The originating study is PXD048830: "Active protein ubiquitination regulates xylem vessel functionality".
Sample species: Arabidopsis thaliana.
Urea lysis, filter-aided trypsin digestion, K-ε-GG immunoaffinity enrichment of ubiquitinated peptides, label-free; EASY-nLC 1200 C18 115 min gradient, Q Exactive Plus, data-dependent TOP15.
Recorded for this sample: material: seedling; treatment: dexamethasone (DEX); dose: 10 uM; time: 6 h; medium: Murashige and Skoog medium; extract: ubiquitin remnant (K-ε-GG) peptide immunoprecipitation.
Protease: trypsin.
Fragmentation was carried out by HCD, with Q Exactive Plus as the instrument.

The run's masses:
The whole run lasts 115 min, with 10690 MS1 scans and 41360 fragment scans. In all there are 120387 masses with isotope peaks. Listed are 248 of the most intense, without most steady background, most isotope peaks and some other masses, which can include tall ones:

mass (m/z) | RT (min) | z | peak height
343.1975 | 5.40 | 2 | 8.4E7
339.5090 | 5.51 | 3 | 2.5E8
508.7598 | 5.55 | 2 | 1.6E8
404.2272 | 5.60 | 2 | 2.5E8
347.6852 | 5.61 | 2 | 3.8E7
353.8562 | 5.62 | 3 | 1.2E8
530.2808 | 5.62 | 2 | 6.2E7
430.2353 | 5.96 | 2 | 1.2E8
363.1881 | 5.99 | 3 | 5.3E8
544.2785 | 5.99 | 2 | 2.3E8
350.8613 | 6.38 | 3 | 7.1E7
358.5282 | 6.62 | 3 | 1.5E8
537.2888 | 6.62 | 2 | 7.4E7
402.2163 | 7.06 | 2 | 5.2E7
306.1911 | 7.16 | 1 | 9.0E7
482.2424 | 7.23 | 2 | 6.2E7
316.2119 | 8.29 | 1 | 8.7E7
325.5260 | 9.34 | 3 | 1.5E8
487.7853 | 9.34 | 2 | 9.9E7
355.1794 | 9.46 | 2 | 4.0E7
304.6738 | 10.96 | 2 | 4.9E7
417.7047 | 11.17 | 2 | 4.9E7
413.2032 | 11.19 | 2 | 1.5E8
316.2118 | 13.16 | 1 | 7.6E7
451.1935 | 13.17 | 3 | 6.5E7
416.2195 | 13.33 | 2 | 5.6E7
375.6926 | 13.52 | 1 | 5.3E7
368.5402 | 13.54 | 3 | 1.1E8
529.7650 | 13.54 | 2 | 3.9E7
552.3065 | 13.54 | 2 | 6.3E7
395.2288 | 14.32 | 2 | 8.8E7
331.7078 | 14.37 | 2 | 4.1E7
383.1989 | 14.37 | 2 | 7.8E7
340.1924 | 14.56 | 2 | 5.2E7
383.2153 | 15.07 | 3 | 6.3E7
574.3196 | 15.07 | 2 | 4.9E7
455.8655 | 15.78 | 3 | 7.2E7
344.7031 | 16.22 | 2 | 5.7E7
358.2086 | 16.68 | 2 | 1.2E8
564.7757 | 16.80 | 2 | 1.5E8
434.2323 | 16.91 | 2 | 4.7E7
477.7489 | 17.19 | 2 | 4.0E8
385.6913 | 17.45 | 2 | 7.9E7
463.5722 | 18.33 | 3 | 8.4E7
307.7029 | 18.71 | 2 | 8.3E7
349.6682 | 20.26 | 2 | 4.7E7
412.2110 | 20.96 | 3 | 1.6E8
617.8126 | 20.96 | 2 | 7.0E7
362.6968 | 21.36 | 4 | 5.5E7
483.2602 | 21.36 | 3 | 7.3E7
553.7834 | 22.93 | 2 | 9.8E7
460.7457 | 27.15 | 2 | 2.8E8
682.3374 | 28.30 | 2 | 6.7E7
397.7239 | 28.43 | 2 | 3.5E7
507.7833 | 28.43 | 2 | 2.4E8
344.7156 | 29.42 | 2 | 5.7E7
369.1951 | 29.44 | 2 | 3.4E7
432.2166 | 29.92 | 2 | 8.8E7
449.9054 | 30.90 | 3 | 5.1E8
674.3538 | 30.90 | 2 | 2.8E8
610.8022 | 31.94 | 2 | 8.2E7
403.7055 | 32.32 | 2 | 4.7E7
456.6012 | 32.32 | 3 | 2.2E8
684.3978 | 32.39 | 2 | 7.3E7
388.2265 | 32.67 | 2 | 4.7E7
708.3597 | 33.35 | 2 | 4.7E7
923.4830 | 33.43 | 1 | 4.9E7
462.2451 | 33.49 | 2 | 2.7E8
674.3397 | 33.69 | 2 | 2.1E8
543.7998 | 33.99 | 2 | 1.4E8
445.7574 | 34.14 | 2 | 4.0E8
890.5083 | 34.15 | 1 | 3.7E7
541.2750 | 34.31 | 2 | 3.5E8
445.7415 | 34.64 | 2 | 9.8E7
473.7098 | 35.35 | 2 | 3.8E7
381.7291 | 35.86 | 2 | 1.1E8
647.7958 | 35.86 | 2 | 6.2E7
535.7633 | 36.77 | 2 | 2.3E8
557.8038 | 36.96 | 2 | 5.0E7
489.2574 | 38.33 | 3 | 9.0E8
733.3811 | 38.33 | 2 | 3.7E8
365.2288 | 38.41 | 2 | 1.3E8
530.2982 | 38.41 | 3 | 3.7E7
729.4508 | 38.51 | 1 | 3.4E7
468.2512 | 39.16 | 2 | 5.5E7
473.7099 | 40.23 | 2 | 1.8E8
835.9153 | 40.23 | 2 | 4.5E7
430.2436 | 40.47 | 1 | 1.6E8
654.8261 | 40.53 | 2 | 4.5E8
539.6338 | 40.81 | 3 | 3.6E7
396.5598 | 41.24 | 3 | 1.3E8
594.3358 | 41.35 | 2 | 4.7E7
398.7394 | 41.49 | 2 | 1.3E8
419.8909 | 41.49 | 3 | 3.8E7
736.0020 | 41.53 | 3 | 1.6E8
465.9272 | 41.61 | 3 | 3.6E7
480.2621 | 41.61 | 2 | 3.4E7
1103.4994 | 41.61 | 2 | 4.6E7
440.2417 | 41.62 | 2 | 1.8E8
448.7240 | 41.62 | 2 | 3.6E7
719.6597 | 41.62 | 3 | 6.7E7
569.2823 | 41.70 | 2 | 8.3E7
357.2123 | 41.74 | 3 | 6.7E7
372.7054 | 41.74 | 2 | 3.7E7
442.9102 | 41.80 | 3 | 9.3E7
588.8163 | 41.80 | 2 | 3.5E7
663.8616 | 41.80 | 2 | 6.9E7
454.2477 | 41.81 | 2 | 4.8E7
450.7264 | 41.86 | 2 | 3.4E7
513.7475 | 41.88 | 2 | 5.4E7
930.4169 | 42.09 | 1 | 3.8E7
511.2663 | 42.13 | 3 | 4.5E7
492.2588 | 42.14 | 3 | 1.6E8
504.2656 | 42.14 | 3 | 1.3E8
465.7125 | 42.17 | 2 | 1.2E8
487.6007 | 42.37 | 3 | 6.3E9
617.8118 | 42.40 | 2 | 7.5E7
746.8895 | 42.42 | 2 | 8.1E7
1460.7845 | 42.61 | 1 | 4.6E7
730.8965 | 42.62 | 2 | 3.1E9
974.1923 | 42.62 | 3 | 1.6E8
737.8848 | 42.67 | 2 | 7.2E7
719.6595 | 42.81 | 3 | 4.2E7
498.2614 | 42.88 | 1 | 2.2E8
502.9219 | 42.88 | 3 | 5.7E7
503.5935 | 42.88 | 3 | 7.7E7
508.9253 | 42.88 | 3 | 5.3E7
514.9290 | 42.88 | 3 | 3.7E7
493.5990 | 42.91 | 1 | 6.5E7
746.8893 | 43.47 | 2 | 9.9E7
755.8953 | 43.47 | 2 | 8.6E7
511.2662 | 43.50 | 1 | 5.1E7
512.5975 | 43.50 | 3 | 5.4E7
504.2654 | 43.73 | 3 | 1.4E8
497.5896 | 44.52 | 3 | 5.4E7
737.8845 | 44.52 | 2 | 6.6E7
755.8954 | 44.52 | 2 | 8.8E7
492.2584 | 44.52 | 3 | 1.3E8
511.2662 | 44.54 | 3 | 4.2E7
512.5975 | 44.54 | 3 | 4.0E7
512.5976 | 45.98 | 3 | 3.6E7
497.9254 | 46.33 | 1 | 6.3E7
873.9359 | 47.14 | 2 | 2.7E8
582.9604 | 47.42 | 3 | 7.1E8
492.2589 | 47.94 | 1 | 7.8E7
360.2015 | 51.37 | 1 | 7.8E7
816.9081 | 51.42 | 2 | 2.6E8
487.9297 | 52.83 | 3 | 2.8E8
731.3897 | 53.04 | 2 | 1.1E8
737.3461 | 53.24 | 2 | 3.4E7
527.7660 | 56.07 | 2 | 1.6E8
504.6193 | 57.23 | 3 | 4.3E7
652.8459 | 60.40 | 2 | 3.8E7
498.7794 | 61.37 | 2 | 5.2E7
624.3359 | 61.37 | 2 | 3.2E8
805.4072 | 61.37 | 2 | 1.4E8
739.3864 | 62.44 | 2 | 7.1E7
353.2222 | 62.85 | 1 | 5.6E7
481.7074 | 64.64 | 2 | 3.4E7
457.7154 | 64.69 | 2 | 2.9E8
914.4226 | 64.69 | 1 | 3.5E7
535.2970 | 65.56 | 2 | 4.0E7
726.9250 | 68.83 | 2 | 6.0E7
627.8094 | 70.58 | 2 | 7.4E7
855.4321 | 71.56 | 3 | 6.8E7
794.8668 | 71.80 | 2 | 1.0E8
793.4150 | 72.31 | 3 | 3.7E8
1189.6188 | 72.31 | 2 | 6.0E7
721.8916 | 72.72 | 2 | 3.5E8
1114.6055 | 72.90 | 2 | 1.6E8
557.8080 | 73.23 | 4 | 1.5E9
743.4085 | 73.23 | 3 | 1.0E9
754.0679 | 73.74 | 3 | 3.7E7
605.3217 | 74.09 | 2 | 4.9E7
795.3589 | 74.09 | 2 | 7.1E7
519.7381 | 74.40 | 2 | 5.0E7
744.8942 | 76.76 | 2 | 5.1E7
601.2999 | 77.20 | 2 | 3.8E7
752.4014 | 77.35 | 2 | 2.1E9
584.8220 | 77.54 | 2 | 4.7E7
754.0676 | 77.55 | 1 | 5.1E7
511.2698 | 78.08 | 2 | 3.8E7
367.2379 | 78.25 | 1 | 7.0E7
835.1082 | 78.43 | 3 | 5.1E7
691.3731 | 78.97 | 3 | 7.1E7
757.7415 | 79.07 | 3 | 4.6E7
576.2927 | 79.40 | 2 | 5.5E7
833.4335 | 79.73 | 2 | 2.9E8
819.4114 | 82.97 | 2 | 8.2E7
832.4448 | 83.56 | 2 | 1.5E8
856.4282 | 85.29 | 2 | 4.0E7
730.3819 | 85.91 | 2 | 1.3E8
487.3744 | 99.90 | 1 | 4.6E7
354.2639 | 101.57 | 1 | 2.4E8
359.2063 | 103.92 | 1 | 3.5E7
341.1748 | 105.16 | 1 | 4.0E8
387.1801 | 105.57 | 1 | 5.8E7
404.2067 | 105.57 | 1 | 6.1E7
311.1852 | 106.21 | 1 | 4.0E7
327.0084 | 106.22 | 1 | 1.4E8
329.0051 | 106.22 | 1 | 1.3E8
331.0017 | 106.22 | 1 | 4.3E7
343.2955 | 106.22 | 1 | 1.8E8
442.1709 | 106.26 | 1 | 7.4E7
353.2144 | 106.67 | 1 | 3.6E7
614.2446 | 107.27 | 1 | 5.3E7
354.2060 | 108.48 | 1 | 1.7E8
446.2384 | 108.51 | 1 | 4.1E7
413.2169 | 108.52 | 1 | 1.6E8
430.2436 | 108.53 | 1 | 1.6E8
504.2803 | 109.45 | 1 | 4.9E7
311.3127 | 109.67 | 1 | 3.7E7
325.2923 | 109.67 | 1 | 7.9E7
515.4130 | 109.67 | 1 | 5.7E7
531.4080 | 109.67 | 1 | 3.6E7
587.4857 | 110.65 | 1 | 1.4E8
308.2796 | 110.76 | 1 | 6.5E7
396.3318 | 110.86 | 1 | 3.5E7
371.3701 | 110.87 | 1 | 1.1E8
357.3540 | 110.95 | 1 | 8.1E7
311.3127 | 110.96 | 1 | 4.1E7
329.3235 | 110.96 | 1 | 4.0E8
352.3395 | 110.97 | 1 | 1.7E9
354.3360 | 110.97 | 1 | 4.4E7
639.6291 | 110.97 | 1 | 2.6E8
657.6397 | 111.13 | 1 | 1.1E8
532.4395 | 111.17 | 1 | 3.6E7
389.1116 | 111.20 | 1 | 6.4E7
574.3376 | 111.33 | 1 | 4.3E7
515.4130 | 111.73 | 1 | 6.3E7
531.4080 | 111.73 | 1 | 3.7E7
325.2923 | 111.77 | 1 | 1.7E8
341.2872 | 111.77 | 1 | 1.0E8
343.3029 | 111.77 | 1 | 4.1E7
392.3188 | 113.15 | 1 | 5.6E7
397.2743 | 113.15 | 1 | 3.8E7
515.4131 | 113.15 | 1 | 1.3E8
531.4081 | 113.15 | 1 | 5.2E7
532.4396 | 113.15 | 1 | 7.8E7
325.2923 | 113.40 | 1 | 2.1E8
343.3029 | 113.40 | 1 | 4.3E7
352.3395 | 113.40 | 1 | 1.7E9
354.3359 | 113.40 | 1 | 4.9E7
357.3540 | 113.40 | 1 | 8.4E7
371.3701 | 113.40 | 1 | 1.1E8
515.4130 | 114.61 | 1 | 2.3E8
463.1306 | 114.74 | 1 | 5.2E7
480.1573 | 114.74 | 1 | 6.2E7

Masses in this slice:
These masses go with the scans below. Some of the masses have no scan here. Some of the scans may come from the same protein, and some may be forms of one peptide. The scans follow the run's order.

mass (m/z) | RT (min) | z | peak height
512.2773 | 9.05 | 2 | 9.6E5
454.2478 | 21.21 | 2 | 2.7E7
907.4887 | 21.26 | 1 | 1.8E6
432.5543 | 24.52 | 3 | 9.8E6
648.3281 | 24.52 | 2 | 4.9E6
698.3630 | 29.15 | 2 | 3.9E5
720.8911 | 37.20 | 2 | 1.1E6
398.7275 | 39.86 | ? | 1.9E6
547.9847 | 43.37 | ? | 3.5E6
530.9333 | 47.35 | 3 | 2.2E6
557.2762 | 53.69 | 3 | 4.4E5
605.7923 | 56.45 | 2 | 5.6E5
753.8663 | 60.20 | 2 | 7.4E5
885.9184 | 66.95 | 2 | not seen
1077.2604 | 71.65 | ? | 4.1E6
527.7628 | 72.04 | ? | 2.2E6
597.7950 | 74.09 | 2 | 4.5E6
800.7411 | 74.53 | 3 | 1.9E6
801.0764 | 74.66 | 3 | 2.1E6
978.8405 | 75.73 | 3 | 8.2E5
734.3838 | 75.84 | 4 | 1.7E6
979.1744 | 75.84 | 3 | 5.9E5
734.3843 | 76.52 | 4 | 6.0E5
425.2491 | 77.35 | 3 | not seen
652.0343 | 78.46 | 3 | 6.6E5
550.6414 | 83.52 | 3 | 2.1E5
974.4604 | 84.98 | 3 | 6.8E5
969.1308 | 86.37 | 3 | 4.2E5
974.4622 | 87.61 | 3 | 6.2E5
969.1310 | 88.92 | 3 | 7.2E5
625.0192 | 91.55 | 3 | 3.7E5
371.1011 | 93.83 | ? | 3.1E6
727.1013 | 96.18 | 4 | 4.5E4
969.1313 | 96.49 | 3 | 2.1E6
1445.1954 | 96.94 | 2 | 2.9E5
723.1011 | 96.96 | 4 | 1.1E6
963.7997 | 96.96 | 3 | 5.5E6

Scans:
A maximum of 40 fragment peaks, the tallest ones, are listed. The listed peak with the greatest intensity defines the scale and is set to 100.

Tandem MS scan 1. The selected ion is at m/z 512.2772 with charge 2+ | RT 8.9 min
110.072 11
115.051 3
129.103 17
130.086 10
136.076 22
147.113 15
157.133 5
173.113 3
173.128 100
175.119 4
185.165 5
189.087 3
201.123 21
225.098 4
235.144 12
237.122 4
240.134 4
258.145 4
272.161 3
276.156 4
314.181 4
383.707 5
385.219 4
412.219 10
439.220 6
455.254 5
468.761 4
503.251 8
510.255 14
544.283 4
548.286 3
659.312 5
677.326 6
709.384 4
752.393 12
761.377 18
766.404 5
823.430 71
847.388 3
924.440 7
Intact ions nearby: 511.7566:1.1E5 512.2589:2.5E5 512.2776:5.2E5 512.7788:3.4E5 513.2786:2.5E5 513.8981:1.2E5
Peak labels:
173.128 a2
823.430 y6
136.076 imm. Y
201.123 b2
129.103 y1-H2O
147.113 y1
510.255 y4
752.393 y5
412.219 y6(2+)
130.086 y1-NH3
439.220 y3
468.761 y7(2+)
314.181 internal AK[+114.0429]
276.156 y2
258.145 y2-H2O
385.219 internal AK[+114.0429]A
272.161 b3
548.286 internal AK[+114.0429]AY
Likeliest peptide: SIAK[+114.0429]AYEK
Confidence: high, 99%
Source protein: Probable protein phosphatase 2C 9 (At1g22280, Q9LME4)

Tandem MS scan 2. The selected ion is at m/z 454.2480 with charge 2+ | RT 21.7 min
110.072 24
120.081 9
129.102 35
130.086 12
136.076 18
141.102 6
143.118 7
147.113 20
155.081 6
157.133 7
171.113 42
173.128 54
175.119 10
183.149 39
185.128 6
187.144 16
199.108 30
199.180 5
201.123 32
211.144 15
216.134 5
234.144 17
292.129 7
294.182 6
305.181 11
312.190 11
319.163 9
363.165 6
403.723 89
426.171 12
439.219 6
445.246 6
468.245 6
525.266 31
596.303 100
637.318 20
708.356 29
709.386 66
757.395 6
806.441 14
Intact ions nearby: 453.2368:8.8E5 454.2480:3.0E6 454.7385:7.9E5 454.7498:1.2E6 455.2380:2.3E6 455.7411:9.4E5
Peak labels:
596.303 y6
403.723 y8(2+)
709.386 y7
171.113 a2
183.149 internal PI-CO
129.102 y1-H2O
525.266 y5
199.108 b2
147.113 y1
136.076 imm. Y
234.144 y2
211.144 internal PI
806.441 y8
130.086 y1-NH3
312.190 b3
305.181 y3
157.133 internal IA-CO
292.129 internal AGY
445.246 precursor-H2O(2+)
363.165 internal AGYA
294.182 b3-H2O
468.245 y4
185.128 internal IA
216.134 y2-H2O
Likeliest peptide: TPIAGYASK
Confidence: high, 99%
Source protein: Porphobilinogen deaminase, chloroplastic (HEMC, Q43316)

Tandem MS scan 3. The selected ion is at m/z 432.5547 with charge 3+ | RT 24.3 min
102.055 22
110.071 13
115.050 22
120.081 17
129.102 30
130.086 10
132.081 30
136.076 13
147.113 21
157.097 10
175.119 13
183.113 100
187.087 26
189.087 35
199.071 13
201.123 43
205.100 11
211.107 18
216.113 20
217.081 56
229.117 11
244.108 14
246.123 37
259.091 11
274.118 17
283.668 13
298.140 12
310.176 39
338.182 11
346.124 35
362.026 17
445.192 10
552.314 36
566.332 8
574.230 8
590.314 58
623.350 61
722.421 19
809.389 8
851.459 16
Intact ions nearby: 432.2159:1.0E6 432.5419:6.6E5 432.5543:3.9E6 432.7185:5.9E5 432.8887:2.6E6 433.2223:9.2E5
Peak labels:
623.350 y4
201.123 a2
310.176 y2
552.314 y3
346.124 internal SEE
129.102 y1-H2O
102.055 a1
147.113 y1
722.421 y5
211.107 b2-H2O
851.459 y6
136.076 imm. Y
298.140 b3-H2O
229.117 b2
445.192 b4
130.086 y1-NH3
574.230 b5
Likeliest peptide: EVSEEVAK[+114.0429]YK
Confidence: high, 99%
Source protein: Large ribosomal subunit protein uL10y (RPP0B, Q42112) (or a close relative)

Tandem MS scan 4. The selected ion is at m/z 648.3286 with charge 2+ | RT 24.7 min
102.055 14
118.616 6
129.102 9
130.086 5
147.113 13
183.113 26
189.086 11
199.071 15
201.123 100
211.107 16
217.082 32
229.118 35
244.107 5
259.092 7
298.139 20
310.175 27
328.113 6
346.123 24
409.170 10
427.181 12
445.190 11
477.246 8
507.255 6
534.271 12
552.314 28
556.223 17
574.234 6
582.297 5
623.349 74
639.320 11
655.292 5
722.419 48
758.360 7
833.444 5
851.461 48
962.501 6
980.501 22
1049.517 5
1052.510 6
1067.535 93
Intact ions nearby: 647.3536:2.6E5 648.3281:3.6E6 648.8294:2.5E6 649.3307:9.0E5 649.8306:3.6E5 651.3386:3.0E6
Same neutral mass as scan 3, at another charge and at about the same time. Recurring here: that scan's b4, b5, y1, y2, y3, y4, y5 and y6.
Peak labels:
201.123 a2
1067.535 y8
623.349 y4
722.419 y5
851.461 y6
229.118 b2
217.082 internal SE
552.314 y3
310.175 y2
346.123 internal SEE
980.501 y7
298.139 b3-H2O
556.223 b5-H2O
211.107 b2-H2O
199.071 internal SE-H2O
102.055 a1
147.113 y1
427.181 b4-H2O
534.271 y8(2+)
189.086 internal SE-CO
639.320 precursor-H2O(2+)
445.190 b4
129.102 y1-H2O
477.246 internal AK[+114.0429]Y
259.092 internal EE
962.501 y7-H2O
328.113 internal SEE-H2O
574.234 b5
833.444 y6-H2O
655.292 b6-H2O
130.086 y1-NH3
1049.517 y8-H2O
Likeliest peptide: EVSEEVAK[+114.0429]YK
Confidence: high, 99%
Source protein: Large ribosomal subunit protein uL10y (RPP0B, Q42112) (or a close relative)

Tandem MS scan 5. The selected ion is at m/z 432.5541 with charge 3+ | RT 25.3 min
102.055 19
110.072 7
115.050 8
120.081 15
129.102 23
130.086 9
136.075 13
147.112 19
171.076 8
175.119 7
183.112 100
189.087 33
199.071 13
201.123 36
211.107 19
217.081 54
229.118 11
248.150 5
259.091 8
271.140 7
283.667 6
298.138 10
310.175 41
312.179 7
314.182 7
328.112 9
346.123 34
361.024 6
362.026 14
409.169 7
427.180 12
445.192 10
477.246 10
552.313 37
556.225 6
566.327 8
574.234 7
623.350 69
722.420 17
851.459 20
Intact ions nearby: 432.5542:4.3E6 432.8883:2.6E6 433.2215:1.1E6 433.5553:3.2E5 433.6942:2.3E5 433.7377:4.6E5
Same precursor as scan 3. Recurring here: that scan's b4, b5, y1, y2, y3, y4, y5 and y6.
Peak labels:
623.350 y4
217.081 internal SE
310.175 y2
552.313 y3
201.123 a2
346.123 internal SEE
189.087 internal SE-CO
129.102 y1-H2O
851.459 y6
211.107 b2-H2O
102.055 a1
147.112 y1
722.420 y5
199.071 internal SE-H2O
136.075 imm. Y
427.180 b4-H2O
229.118 b2
298.138 b3-H2O
445.192 b4
477.246 internal AK[+114.0429]Y
130.086 y1-NH3
328.112 internal SEE-H2O
259.091 internal EE
574.234 b5
314.182 internal AK[+114.0429]
312.179 y4(2+)
556.225 b5-H2O
Likeliest peptide: EVSEEVAK[+114.0429]YK
Confidence: high, 99%
Source protein: Large ribosomal subunit protein uL10y (RPP0B, Q42112) (or a close relative)

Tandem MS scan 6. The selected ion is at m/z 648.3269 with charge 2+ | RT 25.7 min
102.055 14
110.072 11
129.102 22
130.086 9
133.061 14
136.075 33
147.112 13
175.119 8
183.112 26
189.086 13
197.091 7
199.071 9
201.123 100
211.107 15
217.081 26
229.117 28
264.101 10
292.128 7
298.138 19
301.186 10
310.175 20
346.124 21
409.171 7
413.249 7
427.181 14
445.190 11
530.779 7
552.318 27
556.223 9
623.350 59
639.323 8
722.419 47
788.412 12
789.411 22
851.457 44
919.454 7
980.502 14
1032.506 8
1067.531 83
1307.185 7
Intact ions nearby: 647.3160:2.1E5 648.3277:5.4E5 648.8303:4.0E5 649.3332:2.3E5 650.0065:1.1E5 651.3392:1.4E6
The same neutral mass as scan 5, in a different charge state and at about the same time. Shared peaks include that scan's b2, b4, y1, y2, y3, y4, y5 and y6.
Peak labels:
201.123 a2
1067.531 y8
623.350 y4
722.419 y5
851.457 y6
136.075 imm. Y
229.117 b2
552.318 y3
217.081 internal SE
129.102 y1-H2O
346.124 internal SEE
310.175 y2
298.138 b3-H2O
211.107 b2-H2O
102.055 a1
980.502 y7
427.181 b4-H2O
147.112 y1
189.086 internal SE-CO
445.190 b4
556.223 b5-H2O
130.086 y1-NH3
199.071 internal SE-H2O
639.323 precursor-H2O(2+)
413.249 internal VAK[+114.0429]
Likeliest peptide: EVSEEVAK[+114.0429]YK
Confidence: high, 99%
Source protein: Large ribosomal subunit protein uL10y (RPP0B, Q42112) (or a close relative)

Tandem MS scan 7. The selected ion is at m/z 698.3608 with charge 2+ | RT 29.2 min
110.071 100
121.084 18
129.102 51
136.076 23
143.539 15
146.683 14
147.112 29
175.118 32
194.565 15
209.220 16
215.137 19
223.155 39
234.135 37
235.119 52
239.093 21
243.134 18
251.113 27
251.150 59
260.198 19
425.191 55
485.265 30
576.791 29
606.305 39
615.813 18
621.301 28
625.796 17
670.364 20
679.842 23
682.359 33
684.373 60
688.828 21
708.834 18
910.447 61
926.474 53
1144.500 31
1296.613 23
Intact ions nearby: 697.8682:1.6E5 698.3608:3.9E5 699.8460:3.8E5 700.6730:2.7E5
Peak labels: -
Likeliest peptide: unknown

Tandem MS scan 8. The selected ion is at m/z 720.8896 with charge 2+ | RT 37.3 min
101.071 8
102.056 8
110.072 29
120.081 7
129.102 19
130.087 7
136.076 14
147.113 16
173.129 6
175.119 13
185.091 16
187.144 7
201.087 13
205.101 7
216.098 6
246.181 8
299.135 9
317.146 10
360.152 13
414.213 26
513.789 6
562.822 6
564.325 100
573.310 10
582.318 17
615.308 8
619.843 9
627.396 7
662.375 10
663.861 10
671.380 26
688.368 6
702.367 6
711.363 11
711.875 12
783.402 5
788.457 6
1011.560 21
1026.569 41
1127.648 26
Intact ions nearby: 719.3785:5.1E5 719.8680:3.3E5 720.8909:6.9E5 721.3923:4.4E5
Peak labels:
564.325 y10(2+)
1127.648 y10
129.102 y1-H2O
147.113 y1
185.091 b2
711.875 precursor-H2O(2+)
619.843 y11-H2O(2+)
102.056 imm. E
246.181 y2
130.087 y1-NH3
788.457 y8
Likeliest peptide: [+42.0106]-AAEPK[+114.0429]AATAEVVK
Confidence: fairly high, 90%
Source protein: Protein DELETION OF SUV3 SUPPRESSOR 1(I) (DSS1(I), Q9XIR8)

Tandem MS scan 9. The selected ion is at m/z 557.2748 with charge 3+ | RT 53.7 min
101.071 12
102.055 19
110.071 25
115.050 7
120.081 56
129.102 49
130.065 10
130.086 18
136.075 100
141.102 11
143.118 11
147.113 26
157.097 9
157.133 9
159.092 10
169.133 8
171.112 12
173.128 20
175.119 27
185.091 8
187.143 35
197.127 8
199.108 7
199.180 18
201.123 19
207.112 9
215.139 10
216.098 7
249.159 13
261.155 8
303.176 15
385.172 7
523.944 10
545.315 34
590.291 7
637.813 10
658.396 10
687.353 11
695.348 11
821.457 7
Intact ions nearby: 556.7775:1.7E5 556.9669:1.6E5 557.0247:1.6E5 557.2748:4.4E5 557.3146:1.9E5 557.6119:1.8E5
Peak labels:
136.075 imm. Y
120.081 imm. F
545.315 y3
175.119 y1
102.055 imm. E
303.176 y2
171.112 a2
101.071 imm. Q
658.396 y4
385.172 internal PSAE
821.457 y5
199.108 b2
Likeliest peptide: TPSAEFSEYIK[+114.0429]QR
Confidence: medium, 75%
Source protein: Phosphoethanolamine N-methyltransferase 1 (NMT1, Q9FR44), if the peptide is right

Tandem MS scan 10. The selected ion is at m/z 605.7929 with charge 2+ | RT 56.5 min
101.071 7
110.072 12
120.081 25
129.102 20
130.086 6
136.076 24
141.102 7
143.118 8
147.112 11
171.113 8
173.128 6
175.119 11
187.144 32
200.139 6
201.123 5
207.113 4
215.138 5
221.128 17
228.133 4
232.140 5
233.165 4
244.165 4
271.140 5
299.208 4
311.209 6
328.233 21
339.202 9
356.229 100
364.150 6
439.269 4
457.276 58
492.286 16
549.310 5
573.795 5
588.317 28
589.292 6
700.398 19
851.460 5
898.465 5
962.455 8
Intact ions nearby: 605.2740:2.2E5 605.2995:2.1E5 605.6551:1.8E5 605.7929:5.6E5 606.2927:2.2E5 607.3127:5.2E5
Peak labels:
120.081 imm. F
700.398 y6
221.128 a2
175.119 y1
962.455 y8
364.150 b3
898.465 y8-CH4SO
573.795 precursor-CH4SO(2+)
Likeliest peptide: TFDM[+15.9949]PDSLIR
Confidence: fairly high, 90%
Source protein: BAG family molecular chaperone regulator 7 (BAG7, Q9LVA0)

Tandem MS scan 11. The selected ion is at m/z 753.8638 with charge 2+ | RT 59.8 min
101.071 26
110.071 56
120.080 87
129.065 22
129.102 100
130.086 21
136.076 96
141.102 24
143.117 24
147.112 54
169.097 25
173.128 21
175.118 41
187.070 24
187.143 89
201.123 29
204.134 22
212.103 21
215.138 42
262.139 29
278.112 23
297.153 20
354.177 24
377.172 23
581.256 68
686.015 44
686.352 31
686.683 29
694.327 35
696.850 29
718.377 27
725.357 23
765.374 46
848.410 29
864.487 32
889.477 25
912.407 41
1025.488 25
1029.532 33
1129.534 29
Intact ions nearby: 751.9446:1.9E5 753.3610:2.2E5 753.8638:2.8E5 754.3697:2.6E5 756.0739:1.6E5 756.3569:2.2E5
Peak labels:
129.102 y1-H2O
120.080 imm. F
581.256 y5
147.112 y1
765.374 y7
912.407 y8
694.327 y6
848.410 y8-CH4SO
262.139 y2
101.071 imm. Q
1025.488 y9
354.177 b2
377.172 y3
130.086 y1-NH3
Likeliest peptide: [-17.0265]-QK[+114.0429]QIM[+15.9949]ALGFDDK
Confidence: high, 99%
Source protein: Amine oxidase domain-containing protein (At3g23530, A0A654FBA2)

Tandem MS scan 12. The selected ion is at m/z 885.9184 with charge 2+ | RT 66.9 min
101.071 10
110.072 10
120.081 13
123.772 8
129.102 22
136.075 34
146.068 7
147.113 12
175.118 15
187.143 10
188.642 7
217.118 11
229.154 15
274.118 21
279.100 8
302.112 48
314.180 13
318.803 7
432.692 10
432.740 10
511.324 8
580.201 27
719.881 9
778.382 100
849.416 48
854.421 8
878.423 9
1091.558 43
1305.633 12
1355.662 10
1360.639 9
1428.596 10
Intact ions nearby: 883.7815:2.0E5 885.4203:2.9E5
Peak labels:
778.382 y7
849.416 y8
302.112 b2
1091.558 y9
136.075 imm. Y
580.201 b4
274.118 a2
175.118 y1
314.180 internal K[+114.0429]A
120.081 imm. F
Likeliest peptide: DWYDVK[+114.0429]APGSFTNR at M+1
Confidence: high, 99%
Source protein: Small ribosomal subunit protein eS1y (RPS3AB, Q42262)

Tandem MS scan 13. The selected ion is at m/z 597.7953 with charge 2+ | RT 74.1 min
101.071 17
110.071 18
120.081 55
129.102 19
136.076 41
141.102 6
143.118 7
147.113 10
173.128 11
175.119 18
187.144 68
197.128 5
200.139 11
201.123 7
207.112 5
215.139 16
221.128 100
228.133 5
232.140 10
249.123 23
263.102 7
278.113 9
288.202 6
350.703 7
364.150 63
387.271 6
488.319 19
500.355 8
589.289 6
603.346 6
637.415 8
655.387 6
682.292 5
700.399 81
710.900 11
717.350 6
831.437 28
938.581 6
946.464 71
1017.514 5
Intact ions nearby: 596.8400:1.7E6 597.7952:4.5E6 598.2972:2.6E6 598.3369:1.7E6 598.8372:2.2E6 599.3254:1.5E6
Compared with scan 10, the neutral mass is about 16.00 Da lighter. Recurring here: that scan's b3, y1 and y6. Shifted by that mass: that scan's y8 to 946.464.
Peak labels:
221.128 a2
700.399 y6
946.464 y8
364.150 b3
120.081 imm. F
831.437 y7
249.123 b2
488.319 y4
175.119 y1
173.128 internal SL-CO
201.123 internal SL
350.703 y6(2+)
263.102 internal FD
288.202 y2
603.346 y5
Likeliest peptide: TFDMPDSLIR
Confidence: high, 99%
Source protein: BAG family molecular chaperone regulator 7 (BAG7, Q9LVA0)

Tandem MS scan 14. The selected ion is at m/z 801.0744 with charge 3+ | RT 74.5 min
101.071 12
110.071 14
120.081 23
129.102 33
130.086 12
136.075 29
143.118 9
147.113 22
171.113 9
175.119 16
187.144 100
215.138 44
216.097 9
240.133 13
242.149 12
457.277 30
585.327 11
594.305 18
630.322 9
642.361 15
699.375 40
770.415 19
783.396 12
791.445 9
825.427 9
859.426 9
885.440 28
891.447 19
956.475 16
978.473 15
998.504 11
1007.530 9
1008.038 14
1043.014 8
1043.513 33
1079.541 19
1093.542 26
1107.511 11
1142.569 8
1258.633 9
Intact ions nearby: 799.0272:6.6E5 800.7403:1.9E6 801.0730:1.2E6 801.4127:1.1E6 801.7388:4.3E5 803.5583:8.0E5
Peak labels:
699.375 y9
1043.513 y13
129.102 y1-H2O
457.277 y5
885.440 y11
120.081 imm. F
147.113 y1
770.415 y10
594.305 b11(2+)
956.475 y12
642.361 y8
240.133 internal APA
242.149 internal AVA
130.086 y1-NH3
585.327 y7
859.426 b7
1258.633 b12
1142.569 y14
Likeliest peptide: DPSK[+114.0429]FAVASVAAVSADAGGGAPAAAK at M+1
Confidence: fairly high, 90%
Source protein: Large ribosomal subunit protein uL10y (RPP0B, Q42112)

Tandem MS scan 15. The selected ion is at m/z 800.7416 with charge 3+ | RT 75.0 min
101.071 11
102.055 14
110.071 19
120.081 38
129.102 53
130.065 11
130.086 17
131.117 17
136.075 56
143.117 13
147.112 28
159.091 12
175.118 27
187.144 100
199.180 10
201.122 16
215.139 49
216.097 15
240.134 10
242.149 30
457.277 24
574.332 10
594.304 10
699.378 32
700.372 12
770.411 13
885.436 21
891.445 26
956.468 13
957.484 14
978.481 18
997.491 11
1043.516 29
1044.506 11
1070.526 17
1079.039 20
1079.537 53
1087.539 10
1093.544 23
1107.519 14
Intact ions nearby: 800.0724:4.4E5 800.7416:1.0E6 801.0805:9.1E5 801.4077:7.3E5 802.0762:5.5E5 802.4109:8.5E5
Peak labels:
129.102 y1-H2O
120.081 imm. F
699.378 y9
242.149 internal AVA
1043.516 y13
147.112 y1
457.277 y5
885.436 y11
130.086 y1-NH3
201.122 y2-NH3
770.411 y10
956.468 y12
594.304 b11(2+)
240.134 internal APA
Likeliest peptide: DPSK[+114.0429]FAVASVAAVSADAGGGAPAAAK
Confidence: fairly high, 90%
Source protein: Large ribosomal subunit protein uL10y (RPP0B, Q42112)

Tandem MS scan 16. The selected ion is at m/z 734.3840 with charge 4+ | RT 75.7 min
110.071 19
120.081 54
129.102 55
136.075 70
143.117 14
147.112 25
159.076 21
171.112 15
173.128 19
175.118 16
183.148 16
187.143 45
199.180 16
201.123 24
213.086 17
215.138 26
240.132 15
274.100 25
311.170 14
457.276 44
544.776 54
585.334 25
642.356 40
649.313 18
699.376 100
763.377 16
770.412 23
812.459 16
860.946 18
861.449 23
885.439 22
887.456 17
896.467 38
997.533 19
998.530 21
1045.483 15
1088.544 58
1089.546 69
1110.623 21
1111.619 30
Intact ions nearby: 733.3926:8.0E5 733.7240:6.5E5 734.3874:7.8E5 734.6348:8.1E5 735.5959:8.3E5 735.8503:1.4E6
Peak labels:
699.376 y9
136.075 imm. Y
129.102 y1-H2O
120.081 imm. F
457.276 y5
642.356 y8
896.467 b16(2+)
147.112 y1
274.100 internal SAD
585.334 y7
201.123 y2-NH3
770.412 y10
861.449 b15(2+) isotope
885.439 y11
159.076 internal AS
860.946 b15(2+)
649.313 b5
887.456 b16-H2O(2+)
213.086 internal DP
240.132 internal APA
171.112 internal AV
311.170 internal APAA
143.117 internal AV-CO
Likeliest peptide: EYLKDPSK[+114.0429]FAVASVAAVSADAGGGAPAAAK at M+1
Confidence: medium, 80%
Other candidates: EYLK[+114.0429]DPSKFAVASVAAVSADAGGGAPAAAK at M+1 [very low, 10%]
These differ only in where the modification sits.
Source protein: Large ribosomal subunit protein uL10y (RPP0B, Q42112)

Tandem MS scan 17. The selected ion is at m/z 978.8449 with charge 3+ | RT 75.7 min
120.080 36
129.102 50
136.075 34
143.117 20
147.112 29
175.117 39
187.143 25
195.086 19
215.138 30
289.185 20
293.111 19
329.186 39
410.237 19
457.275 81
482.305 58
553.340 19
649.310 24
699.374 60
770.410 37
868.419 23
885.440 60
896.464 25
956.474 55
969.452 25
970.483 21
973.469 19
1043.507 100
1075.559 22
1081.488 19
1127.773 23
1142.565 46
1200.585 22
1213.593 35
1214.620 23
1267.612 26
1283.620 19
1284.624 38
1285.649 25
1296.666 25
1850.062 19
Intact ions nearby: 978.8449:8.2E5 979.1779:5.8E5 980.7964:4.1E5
Peak labels:
1043.507 y13
457.275 y5
885.440 y11
699.374 y9
956.474 y12
129.102 y1-H2O
1142.565 y14
770.410 y10
120.080 imm. F
136.075 imm. Y
147.112 y1
1267.612 y16-NH3
896.464 b16(2+)
649.310 b5
868.419 y11-NH3
289.185 y3
293.111 b2
Likeliest peptide: EYLKDPSK[+114.0429]FAVASVAAVSADAGGGAPAAAK at M+1
Confidence: fairly high, 85%
Source protein: Large ribosomal subunit protein uL10y (RPP0B, Q42112)

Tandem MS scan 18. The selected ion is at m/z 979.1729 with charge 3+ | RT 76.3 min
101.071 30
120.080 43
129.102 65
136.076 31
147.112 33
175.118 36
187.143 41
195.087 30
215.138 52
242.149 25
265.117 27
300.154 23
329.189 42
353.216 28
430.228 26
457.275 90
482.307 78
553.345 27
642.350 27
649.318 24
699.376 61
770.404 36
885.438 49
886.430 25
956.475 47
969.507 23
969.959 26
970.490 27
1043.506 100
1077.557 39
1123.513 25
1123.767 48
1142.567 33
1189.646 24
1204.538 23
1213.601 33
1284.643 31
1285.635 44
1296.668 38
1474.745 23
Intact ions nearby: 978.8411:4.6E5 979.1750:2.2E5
Peak labels:
1043.506 y13
457.275 y5
129.102 y1-H2O
699.376 y9
885.438 y11
956.475 y12
120.080 imm. F
770.404 y10
147.112 y1
1142.567 y14
1213.601 y15
1284.643 y16
136.076 imm. Y
642.350 y8
265.117 a2
242.149 internal AVA
649.318 b5
Likeliest peptide: EYLKDPSK[+114.0429]FAVASVAAVSADAGGGAPAAAK at M+2
Confidence: fairly high, 85%
Source protein: Large ribosomal subunit protein uL10y (RPP0B, Q42112)

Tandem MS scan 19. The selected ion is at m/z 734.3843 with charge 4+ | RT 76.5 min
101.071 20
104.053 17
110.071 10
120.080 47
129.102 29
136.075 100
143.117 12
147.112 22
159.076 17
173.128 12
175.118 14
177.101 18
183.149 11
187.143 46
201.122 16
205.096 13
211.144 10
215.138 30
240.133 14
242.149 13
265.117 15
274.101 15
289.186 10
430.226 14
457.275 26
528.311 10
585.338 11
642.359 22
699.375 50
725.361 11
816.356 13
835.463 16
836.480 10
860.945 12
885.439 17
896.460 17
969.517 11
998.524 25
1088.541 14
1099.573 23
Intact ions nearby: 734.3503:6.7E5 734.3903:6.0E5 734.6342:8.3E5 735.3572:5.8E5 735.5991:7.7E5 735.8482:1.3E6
Peak labels:
136.075 imm. Y
699.375 y9
120.080 imm. F
129.102 y1-H2O
457.275 y5
642.359 y8
147.112 y1
159.076 internal AS
896.460 b16(2+)
885.439 y11
201.122 y2-NH3
265.117 a2
274.101 internal SAD
240.133 internal APA
242.149 internal AVA
860.945 b15(2+)
585.338 y7
528.311 y6
289.186 y3
Likeliest peptide: EYLK[+114.0429]DPSKFAVASVAAVSADAGGGAPAAAK at M+1
Confidence: low, 50%
Other candidates: EYLKDPSK[+114.0429]FAVASVAAVSADAGGGAPAAAK at M+1 [low, 40%]
These differ only in where the modification sits.
Source protein: Large ribosomal subunit protein uL10y (RPP0B, Q42112)

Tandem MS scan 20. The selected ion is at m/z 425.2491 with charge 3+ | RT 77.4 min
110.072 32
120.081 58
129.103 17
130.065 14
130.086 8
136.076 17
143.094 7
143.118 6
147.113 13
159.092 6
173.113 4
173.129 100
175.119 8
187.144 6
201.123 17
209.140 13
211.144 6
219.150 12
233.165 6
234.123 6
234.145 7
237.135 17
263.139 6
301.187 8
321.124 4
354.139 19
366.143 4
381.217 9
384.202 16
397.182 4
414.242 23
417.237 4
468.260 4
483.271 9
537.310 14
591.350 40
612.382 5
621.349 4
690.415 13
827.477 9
Peak labels:
173.129 a2
120.081 imm. F
591.350 y5
110.072 imm. H
414.242 y7(2+)
129.103 y1-H2O
201.123 b2
237.135 internal VH
384.202 internal FVH
537.310 y9(2+)
209.140 internal VH-CO
690.415 y6
147.113 y1
381.217 y3
483.271 internal FVHV
827.477 y7
130.086 y1-NH3
234.145 y2
211.144 internal PL
Likeliest peptide: SLFVHVPLFSK
Confidence: high, 99%
Source protein: F28C11.8 (Q9LQD2)

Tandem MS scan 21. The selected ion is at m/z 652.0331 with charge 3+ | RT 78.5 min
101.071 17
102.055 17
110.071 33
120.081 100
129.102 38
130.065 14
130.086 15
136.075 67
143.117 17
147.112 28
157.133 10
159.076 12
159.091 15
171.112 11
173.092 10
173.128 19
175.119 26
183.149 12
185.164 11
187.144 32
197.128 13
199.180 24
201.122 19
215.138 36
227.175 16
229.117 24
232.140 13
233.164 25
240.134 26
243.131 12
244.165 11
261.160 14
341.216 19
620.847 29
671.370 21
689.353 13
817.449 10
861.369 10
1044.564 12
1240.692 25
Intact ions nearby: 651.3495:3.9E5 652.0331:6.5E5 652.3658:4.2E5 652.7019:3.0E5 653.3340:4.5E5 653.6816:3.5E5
Peak labels:
129.102 y1-H2O
620.847 y10(2+)
147.112 y1
240.134 b3-H2O
1240.692 y10
671.370 y11(2+)
101.071 imm. Q
102.055 imm. E
130.086 y1-NH3
689.353 y5
159.076 b2
1044.564 y8
Likeliest peptide: GTVEIITPVELIK[+114.0429]QGDK
Confidence: medium, 80%
Other candidates: GTVEIITPVELIKQGDK[+114.0429] [very low, 5%]
These differ only in where the modification sits.
Source protein: Large ribosomal subunit protein uL10y (RPP0B, Q42112) (or a close relative)

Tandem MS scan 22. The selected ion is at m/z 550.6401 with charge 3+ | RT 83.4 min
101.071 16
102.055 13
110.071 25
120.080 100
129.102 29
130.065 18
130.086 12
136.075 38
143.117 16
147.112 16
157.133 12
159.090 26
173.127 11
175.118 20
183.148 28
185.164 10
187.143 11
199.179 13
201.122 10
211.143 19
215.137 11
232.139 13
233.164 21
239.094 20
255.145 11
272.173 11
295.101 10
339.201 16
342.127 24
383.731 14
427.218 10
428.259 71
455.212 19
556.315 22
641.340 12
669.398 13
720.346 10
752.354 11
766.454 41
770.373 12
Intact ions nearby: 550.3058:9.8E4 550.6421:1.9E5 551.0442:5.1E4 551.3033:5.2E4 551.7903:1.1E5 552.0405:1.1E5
Peak labels: -
Likeliest peptide: no reliable match

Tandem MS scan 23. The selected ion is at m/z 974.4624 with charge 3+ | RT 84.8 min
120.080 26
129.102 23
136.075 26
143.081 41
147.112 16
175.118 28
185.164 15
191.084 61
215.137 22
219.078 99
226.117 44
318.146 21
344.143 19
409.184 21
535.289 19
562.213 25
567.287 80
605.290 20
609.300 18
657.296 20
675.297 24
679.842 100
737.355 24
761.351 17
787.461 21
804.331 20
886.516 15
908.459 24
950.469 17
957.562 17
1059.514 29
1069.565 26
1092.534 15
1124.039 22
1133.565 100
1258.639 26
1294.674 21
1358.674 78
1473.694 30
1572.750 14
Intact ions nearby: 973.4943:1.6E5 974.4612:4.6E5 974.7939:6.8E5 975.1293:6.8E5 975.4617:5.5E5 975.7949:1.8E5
Peak labels:
1133.565 y9
679.842 y11(2+)
219.078 b2
567.287 y9(2+)
1358.674 y11
191.084 a2
226.117 internal PQ
1473.694 y12
1059.514 y18(2+)
175.118 y1
1069.565 y9-CH4SO
562.213 b5
908.459 y7
675.297 b6
737.355 y12(2+)
1124.039 y19(2+)
1294.674 y11-CH4SO
318.146 b3
409.184 y3
804.331 b7
344.143 internal VDE
535.289 y9-CH4SO(2+)
609.300 y5
950.469 y16(2+)
Likeliest peptide: SMVDELEAM[+15.9949]LDVVDPQPQGK[+114.0429]SLSM[+15.9949]R
Confidence: high, 99%
Source protein: BAG family molecular chaperone regulator 7 (BAG7, Q9LVA0)

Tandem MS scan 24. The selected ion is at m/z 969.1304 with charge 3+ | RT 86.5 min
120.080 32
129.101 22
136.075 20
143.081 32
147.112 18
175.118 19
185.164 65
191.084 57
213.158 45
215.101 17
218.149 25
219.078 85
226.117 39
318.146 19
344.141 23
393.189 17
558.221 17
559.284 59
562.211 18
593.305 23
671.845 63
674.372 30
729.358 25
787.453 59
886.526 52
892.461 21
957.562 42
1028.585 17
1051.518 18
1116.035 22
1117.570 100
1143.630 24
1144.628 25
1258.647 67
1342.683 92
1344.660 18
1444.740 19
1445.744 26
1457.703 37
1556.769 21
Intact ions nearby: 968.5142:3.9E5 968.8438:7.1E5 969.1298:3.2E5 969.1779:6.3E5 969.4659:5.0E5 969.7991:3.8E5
Compared with scan 23, the neutral mass is about 16.00 Da lighter. The peaks in common include scan 23's b2, b3, b5 and y1. Moved by the same mass, divided by the ion's charge: that scan's y3 to 393.189, y5 to 593.305, y7 to 892.461, y9 to 1117.570, y9(2+) to 559.284.
Peak labels:
1117.570 y9
1342.683 y11
219.078 b2
671.845 y11(2+)
559.284 y9(2+)
191.084 a2
226.117 internal PQ
1457.703 y12
729.358 y12(2+)
593.305 y5
344.141 internal VDE
1116.035 y19(2+)
1556.769 y13
892.461 y7
175.118 y1
318.146 b3
1051.518 y18(2+)
562.211 b5
393.189 y3
215.101 internal VD
Likeliest peptide: SMVDELEAM[+15.9949]LDVVDPQPQGK[+114.0429]SLSMR
Confidence: high, 99%
Source protein: BAG family molecular chaperone regulator 7 (BAG7, Q9LVA0)

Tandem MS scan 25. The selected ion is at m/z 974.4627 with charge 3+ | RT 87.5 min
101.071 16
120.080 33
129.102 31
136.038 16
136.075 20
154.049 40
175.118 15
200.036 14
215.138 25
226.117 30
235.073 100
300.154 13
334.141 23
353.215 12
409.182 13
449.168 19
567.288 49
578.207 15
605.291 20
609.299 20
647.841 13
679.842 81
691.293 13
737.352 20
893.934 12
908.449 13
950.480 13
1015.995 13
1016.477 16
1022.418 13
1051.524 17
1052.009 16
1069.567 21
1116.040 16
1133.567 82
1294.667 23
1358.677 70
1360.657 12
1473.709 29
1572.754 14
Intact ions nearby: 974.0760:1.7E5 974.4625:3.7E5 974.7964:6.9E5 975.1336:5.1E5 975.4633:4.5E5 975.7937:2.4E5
Same precursor as scan 23, but 3 min later. A modification may sit on another residue here, which would move the fragments between the two sites. Shared peaks include that scan's y7, y9, y9(2+), y11, y11(2+), y12, y12(2+) and y16(2+).
Peak labels:
235.073 b2
1133.567 y9
679.842 y11(2+)
1358.677 y11
567.288 y9(2+)
226.117 internal PQ
1473.709 y12
334.141 b3
1069.567 y9-CH4SO
737.352 y12(2+)
609.299 y5
449.168 b4
1051.524 y18(2+)
1116.040 y19(2+)
101.071 imm. Q
578.207 b5
175.118 y1
1572.754 y13
950.480 y16(2+)
908.449 y7
647.841 y11-CH4SO(2+)
1022.418 b9
1015.995 y17(2+)
409.182 y3
691.293 b6
893.934 y15(2+)
Likeliest peptide: SM[+15.9949]VDELEAMLDVVDPQPQGK[+114.0429]SLSM[+15.9949]R
Confidence: high, 99%
Source protein: BAG family molecular chaperone regulator 7 (BAG7, Q9LVA0)

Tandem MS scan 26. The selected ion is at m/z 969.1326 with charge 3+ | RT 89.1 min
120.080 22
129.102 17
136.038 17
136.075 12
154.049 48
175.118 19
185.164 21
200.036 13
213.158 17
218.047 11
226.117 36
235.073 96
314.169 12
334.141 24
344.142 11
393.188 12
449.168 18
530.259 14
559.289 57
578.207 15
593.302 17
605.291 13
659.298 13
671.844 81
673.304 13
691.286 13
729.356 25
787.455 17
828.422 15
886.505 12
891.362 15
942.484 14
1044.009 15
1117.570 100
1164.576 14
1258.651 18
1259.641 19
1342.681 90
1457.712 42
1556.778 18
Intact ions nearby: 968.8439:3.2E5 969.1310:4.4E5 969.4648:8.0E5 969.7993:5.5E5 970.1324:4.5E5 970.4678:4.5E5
Same precursor as scan 24, but 3 min later. A modification may sit on another residue here, which would move the fragments between the two sites. Shared peaks include scan 24's y5, y9, y9(2+), y11, y11(2+), y12, y12(2+) and y13.
Peak labels:
1117.570 y9
235.073 b2
1342.681 y11
671.844 y11(2+)
559.289 y9(2+)
1457.712 y12
226.117 internal PQ
729.356 y12(2+)
334.141 b3
175.118 y1
449.168 b4
1556.778 y13
593.302 y5
828.422 y14(2+)
891.362 b8
578.207 b5
942.484 y16(2+)
1164.576 y20(2+)
691.286 b6
393.188 y3
314.169 internal LEA
344.142 internal VDE
Likeliest peptide: SM[+15.9949]VDELEAMLDVVDPQPQGK[+114.0429]SLSMR
Confidence: high, 99%
Source protein: BAG family molecular chaperone regulator 7 (BAG7, Q9LVA0)

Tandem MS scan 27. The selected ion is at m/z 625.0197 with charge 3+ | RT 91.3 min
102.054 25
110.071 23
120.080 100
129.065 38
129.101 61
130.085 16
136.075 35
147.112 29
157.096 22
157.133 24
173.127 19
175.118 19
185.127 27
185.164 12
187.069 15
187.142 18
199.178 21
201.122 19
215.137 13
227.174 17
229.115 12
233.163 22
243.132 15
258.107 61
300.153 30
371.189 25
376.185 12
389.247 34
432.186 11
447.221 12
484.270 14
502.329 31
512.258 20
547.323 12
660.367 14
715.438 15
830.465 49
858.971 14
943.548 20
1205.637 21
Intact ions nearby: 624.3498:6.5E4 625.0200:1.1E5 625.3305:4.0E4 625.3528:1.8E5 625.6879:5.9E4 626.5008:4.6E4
Peak labels:
120.080 imm. F
258.107 b3
129.101 y1-H2O
830.465 y6
129.065 b2
389.247 y2
502.329 y3
300.153 internal GEL
147.112 y1
185.127 internal IA
102.054 imm. E
371.189 b4
157.133 internal IA-CO
199.178 internal LI-CO
1205.637 y9
943.548 y7
201.122 internal LD-CO
227.174 internal LI
130.085 y1-NH3
715.438 y5
243.132 internal EL
187.069 internal GE
484.270 b5
215.137 internal EL-CO
376.185 internal LDF
447.221 internal ALDF
229.115 internal LD
Likeliest peptide: AGELIALDFIDNVIK[+114.0429]K
Confidence: high, 99%
Source protein: Phosphoethanolamine N-methyltransferase 1 (NMT1, Q9FR44)

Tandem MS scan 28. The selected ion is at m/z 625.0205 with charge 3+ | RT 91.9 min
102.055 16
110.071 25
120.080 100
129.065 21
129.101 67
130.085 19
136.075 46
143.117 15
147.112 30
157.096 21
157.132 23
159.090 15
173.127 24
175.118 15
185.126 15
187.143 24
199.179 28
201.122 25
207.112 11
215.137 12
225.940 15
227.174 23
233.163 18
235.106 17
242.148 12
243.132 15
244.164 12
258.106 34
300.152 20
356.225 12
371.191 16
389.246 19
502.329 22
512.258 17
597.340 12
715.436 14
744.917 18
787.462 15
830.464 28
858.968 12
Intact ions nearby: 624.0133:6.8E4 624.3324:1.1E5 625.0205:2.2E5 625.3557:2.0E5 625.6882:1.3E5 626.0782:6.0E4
Same precursor as scan 27. Shared peaks include scan 27's b2, b3, b4, y1, y2, y3, y5 and y6.
Peak labels:
120.080 imm. F
129.101 y1-H2O
258.106 b3
147.112 y1
830.464 y6
502.329 y3
129.065 b2
300.152 internal GEL
389.246 y2
130.085 y1-NH3
371.191 b4
102.055 imm. E
715.436 y5
Likeliest peptide: AGELIALDFIDNVIK[+114.0429]K
Confidence: high, 99%
Source protein: Phosphoethanolamine N-methyltransferase 1 (NMT1, Q9FR44)

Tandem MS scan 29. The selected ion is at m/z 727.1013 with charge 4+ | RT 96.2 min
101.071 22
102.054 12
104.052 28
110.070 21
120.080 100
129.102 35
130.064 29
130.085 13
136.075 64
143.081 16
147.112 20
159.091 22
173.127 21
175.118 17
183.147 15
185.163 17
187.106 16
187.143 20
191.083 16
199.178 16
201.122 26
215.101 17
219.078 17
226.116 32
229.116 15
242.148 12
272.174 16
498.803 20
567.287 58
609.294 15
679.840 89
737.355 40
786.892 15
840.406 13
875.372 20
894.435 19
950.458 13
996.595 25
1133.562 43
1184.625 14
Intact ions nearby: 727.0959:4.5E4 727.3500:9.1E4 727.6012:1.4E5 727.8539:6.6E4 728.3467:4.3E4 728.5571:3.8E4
Compared with scan 23, the neutral mass is about 15.99 Da lighter. Shared peaks include scan 23's b2, y1, y5, y9, y9(2+), y11(2+) and y12(2+).
Peak labels:
679.840 y11(2+)
567.287 y9(2+)
1133.562 y9
737.355 y12(2+)
104.052 imm. M
101.071 imm. Q
875.372 b8
219.078 b2
175.118 y1
191.083 a2
786.892 y13(2+)
609.294 y5
102.054 imm. E
Likeliest peptide: SMVDELEAMLDVVDPQPQGK[+114.0429]SLSM[+15.9949]R
Confidence: fairly high, 90%
Source protein: BAG family molecular chaperone regulator 7 (BAG7, Q9LVA0)

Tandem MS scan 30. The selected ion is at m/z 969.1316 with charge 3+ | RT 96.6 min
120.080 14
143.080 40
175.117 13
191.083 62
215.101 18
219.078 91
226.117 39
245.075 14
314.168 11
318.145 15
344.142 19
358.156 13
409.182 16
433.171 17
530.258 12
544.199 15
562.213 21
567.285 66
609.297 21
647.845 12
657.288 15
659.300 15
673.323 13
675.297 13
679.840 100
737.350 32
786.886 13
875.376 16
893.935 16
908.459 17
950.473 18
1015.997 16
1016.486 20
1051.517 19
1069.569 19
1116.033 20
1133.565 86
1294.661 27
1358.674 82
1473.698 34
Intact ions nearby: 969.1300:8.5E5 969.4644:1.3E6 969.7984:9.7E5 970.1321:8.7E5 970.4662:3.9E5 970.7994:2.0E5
Same neutral mass as scan 29, in a different charge state and at about the same time. Recurring here: that scan's b8, y1, y5, y9, y9(2+), y11(2+), y12(2+) and y13(2+).
Peak labels:
679.840 y11(2+)
219.078 b2
1133.565 y9
1358.674 y11
567.285 y9(2+)
191.083 a2
226.117 internal PQ
1473.698 y12
737.350 y12(2+)
562.213 b5
609.297 y5
1116.033 y19(2+)
1051.517 y18(2+)
1069.569 y9-CH4SO
344.142 internal VDE
215.101 internal VD
950.473 y16(2+)
908.459 y7
433.171 b4
893.935 y15(2+)
1015.997 y17(2+)
875.376 b8
409.182 y3
318.145 b3
657.288 b6-H2O
544.199 b5-H2O
245.075 internal DE
175.117 y1
786.886 y13(2+)
358.156 internal DEL
675.297 b6
647.845 y11-CH4SO(2+)
314.168 internal LEA
Likeliest peptide: SMVDELEAMLDVVDPQPQGK[+114.0429]SLSM[+15.9949]R
Confidence: high, 99%
Source protein: BAG family molecular chaperone regulator 7 (BAG7, Q9LVA0)

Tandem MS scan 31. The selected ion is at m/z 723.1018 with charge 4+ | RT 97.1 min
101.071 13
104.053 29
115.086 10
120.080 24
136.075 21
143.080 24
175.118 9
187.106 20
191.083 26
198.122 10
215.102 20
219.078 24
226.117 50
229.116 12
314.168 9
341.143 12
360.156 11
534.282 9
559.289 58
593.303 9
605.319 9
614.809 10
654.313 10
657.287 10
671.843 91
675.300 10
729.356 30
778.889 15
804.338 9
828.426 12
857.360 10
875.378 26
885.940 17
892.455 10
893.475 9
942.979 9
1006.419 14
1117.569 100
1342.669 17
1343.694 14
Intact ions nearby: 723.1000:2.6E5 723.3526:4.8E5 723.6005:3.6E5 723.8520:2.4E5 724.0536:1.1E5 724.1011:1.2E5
Relative to scan 24, this peptide measures about 15.99 Da lighter. Recurring here: that scan's y1, y5, y7, y9, y9(2+), y11, y11(2+) and y12(2+).
Peak labels:
1117.569 y9
671.843 y11(2+)
559.289 y9(2+)
226.117 internal PQ
729.356 y12(2+)
104.053 imm. M
191.083 a2
875.378 b8
219.078 b2
215.102 internal VD
187.106 internal VD-CO
1342.669 y11
885.940 y15(2+)
778.889 y13(2+)
1006.419 b9
101.071 imm. Q
229.116 internal LD
341.143 internal DPQ
828.426 y14(2+)
360.156 internal MLD
892.455 y7
857.360 b8-H2O
657.287 b6-H2O
675.300 b6
614.809 y10-NH3(2+)
198.122 internal PQ-CO
593.303 y5
314.168 internal LEA
804.338 b7
175.118 y1
Likeliest peptide: SMVDELEAMLDVVDPQPQGK[+114.0429]SLSMR
Confidence: high, 99%
Source protein: BAG family molecular chaperone regulator 7 (BAG7, Q9LVA0)

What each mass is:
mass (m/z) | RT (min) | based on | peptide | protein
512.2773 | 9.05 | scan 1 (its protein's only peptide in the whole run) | SIAK[+114.0429]AYEK | At1g22280 (rests on one peptide)
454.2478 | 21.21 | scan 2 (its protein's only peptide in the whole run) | TPIAGYASK | HEMC (rests on one peptide)
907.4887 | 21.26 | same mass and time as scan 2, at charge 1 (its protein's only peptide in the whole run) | TPIAGYASK | HEMC (rests on one peptide)
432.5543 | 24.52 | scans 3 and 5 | EVSEEVAK[+114.0429]YK | RPP0B (or a close relative)
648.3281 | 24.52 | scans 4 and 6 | EVSEEVAK[+114.0429]YK | RPP0B (or a close relative)
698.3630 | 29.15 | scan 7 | unknown | -
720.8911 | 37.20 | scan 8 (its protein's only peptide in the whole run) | [+42.0106]-AAEPK[+114.0429]AATAEVVK | DSS1(I) (rests on one peptide)
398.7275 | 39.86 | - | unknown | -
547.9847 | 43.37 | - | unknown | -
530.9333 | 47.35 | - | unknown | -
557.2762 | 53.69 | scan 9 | TPSAEFSEYIK[+114.0429]QR (uncertain) | NMT1, if the peptide is right
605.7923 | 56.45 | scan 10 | TFDM[+15.9949]PDSLIR | BAG7
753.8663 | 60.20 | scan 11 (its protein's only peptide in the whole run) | [-17.0265]-QK[+114.0429]QIM[+15.9949]ALGFDDK | Amine oxidase domain-containing protein (A0A654FBA2) (rests on one peptide)
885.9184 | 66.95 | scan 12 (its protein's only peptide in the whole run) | DWYDVK[+114.0429]APGSFTNR at M+1 | RPS3AB (rests on one peptide)
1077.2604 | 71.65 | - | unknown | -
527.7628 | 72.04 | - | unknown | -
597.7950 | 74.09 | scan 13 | TFDMPDSLIR | BAG7
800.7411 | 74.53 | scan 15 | DPSK[+114.0429]FAVASVAAVSADAGGGAPAAAK | RPP0B
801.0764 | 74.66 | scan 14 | DPSK[+114.0429]FAVASVAAVSADAGGGAPAAAK at M+1 | RPP0B
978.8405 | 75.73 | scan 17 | EYLKDPSK[+114.0429]FAVASVAAVSADAGGGAPAAAK at M+1 | RPP0B
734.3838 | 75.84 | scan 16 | EYLKDPSK[+114.0429]FAVASVAAVSADAGGGAPAAAK at M+1 (site uncertain) | RPP0B
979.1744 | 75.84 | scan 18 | EYLKDPSK[+114.0429]FAVASVAAVSADAGGGAPAAAK at M+2 | RPP0B
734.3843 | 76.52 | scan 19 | EYLK[+114.0429]DPSKFAVASVAAVSADAGGGAPAAAK at M+1 (site uncertain) | RPP0B
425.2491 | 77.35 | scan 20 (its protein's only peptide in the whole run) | SLFVHVPLFSK | F28C11.8 (Q9LQD2) (rests on one peptide)
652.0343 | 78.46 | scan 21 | GTVEIITPVELIK[+114.0429]QGDK (site uncertain) | RPP0B (or a close relative)
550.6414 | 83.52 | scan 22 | unknown | -
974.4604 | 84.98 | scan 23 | SMVDELEAM[+15.9949]LDVVDPQPQGK[+114.0429]SLSM[+15.9949]R | BAG7
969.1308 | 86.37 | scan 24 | SMVDELEAM[+15.9949]LDVVDPQPQGK[+114.0429]SLSMR | BAG7
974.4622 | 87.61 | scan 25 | SM[+15.9949]VDELEAMLDVVDPQPQGK[+114.0429]SLSM[+15.9949]R | BAG7
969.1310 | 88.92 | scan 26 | SM[+15.9949]VDELEAMLDVVDPQPQGK[+114.0429]SLSMR | BAG7
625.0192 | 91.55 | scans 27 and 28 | AGELIALDFIDNVIK[+114.0429]K | NMT1
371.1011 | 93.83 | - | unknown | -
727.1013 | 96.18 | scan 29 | SMVDELEAMLDVVDPQPQGK[+114.0429]SLSM[+15.9949]R | BAG7
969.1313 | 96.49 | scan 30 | SMVDELEAMLDVVDPQPQGK[+114.0429]SLSM[+15.9949]R | BAG7
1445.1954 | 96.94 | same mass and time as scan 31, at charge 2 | SMVDELEAMLDVVDPQPQGK[+114.0429]SLSMR | BAG7
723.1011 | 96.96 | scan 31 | SMVDELEAMLDVVDPQPQGK[+114.0429]SLSMR | BAG7
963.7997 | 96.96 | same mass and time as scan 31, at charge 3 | SMVDELEAMLDVVDPQPQGK[+114.0429]SLSMR | BAG7

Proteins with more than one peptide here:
- Scans 3, 4, 5, 6, 14, 15, 16, 17, 18, 19 and 21: 4 peptides of Large ribosomal subunit protein uL10y (RPP0B, Q42112). These scans cover residues 99-108, 152-168 and 269-298 of its 320 residues. 2 of the peptides could also come from a close relative.
- Scans 10, 13, 23, 24, 25, 26, 29, 30 and 31: 2 peptides of BAG family molecular chaperone regulator 7 (BAG7, Q9LVA0). These scans cover residues 391-415 and 418-427 of its 446 residues.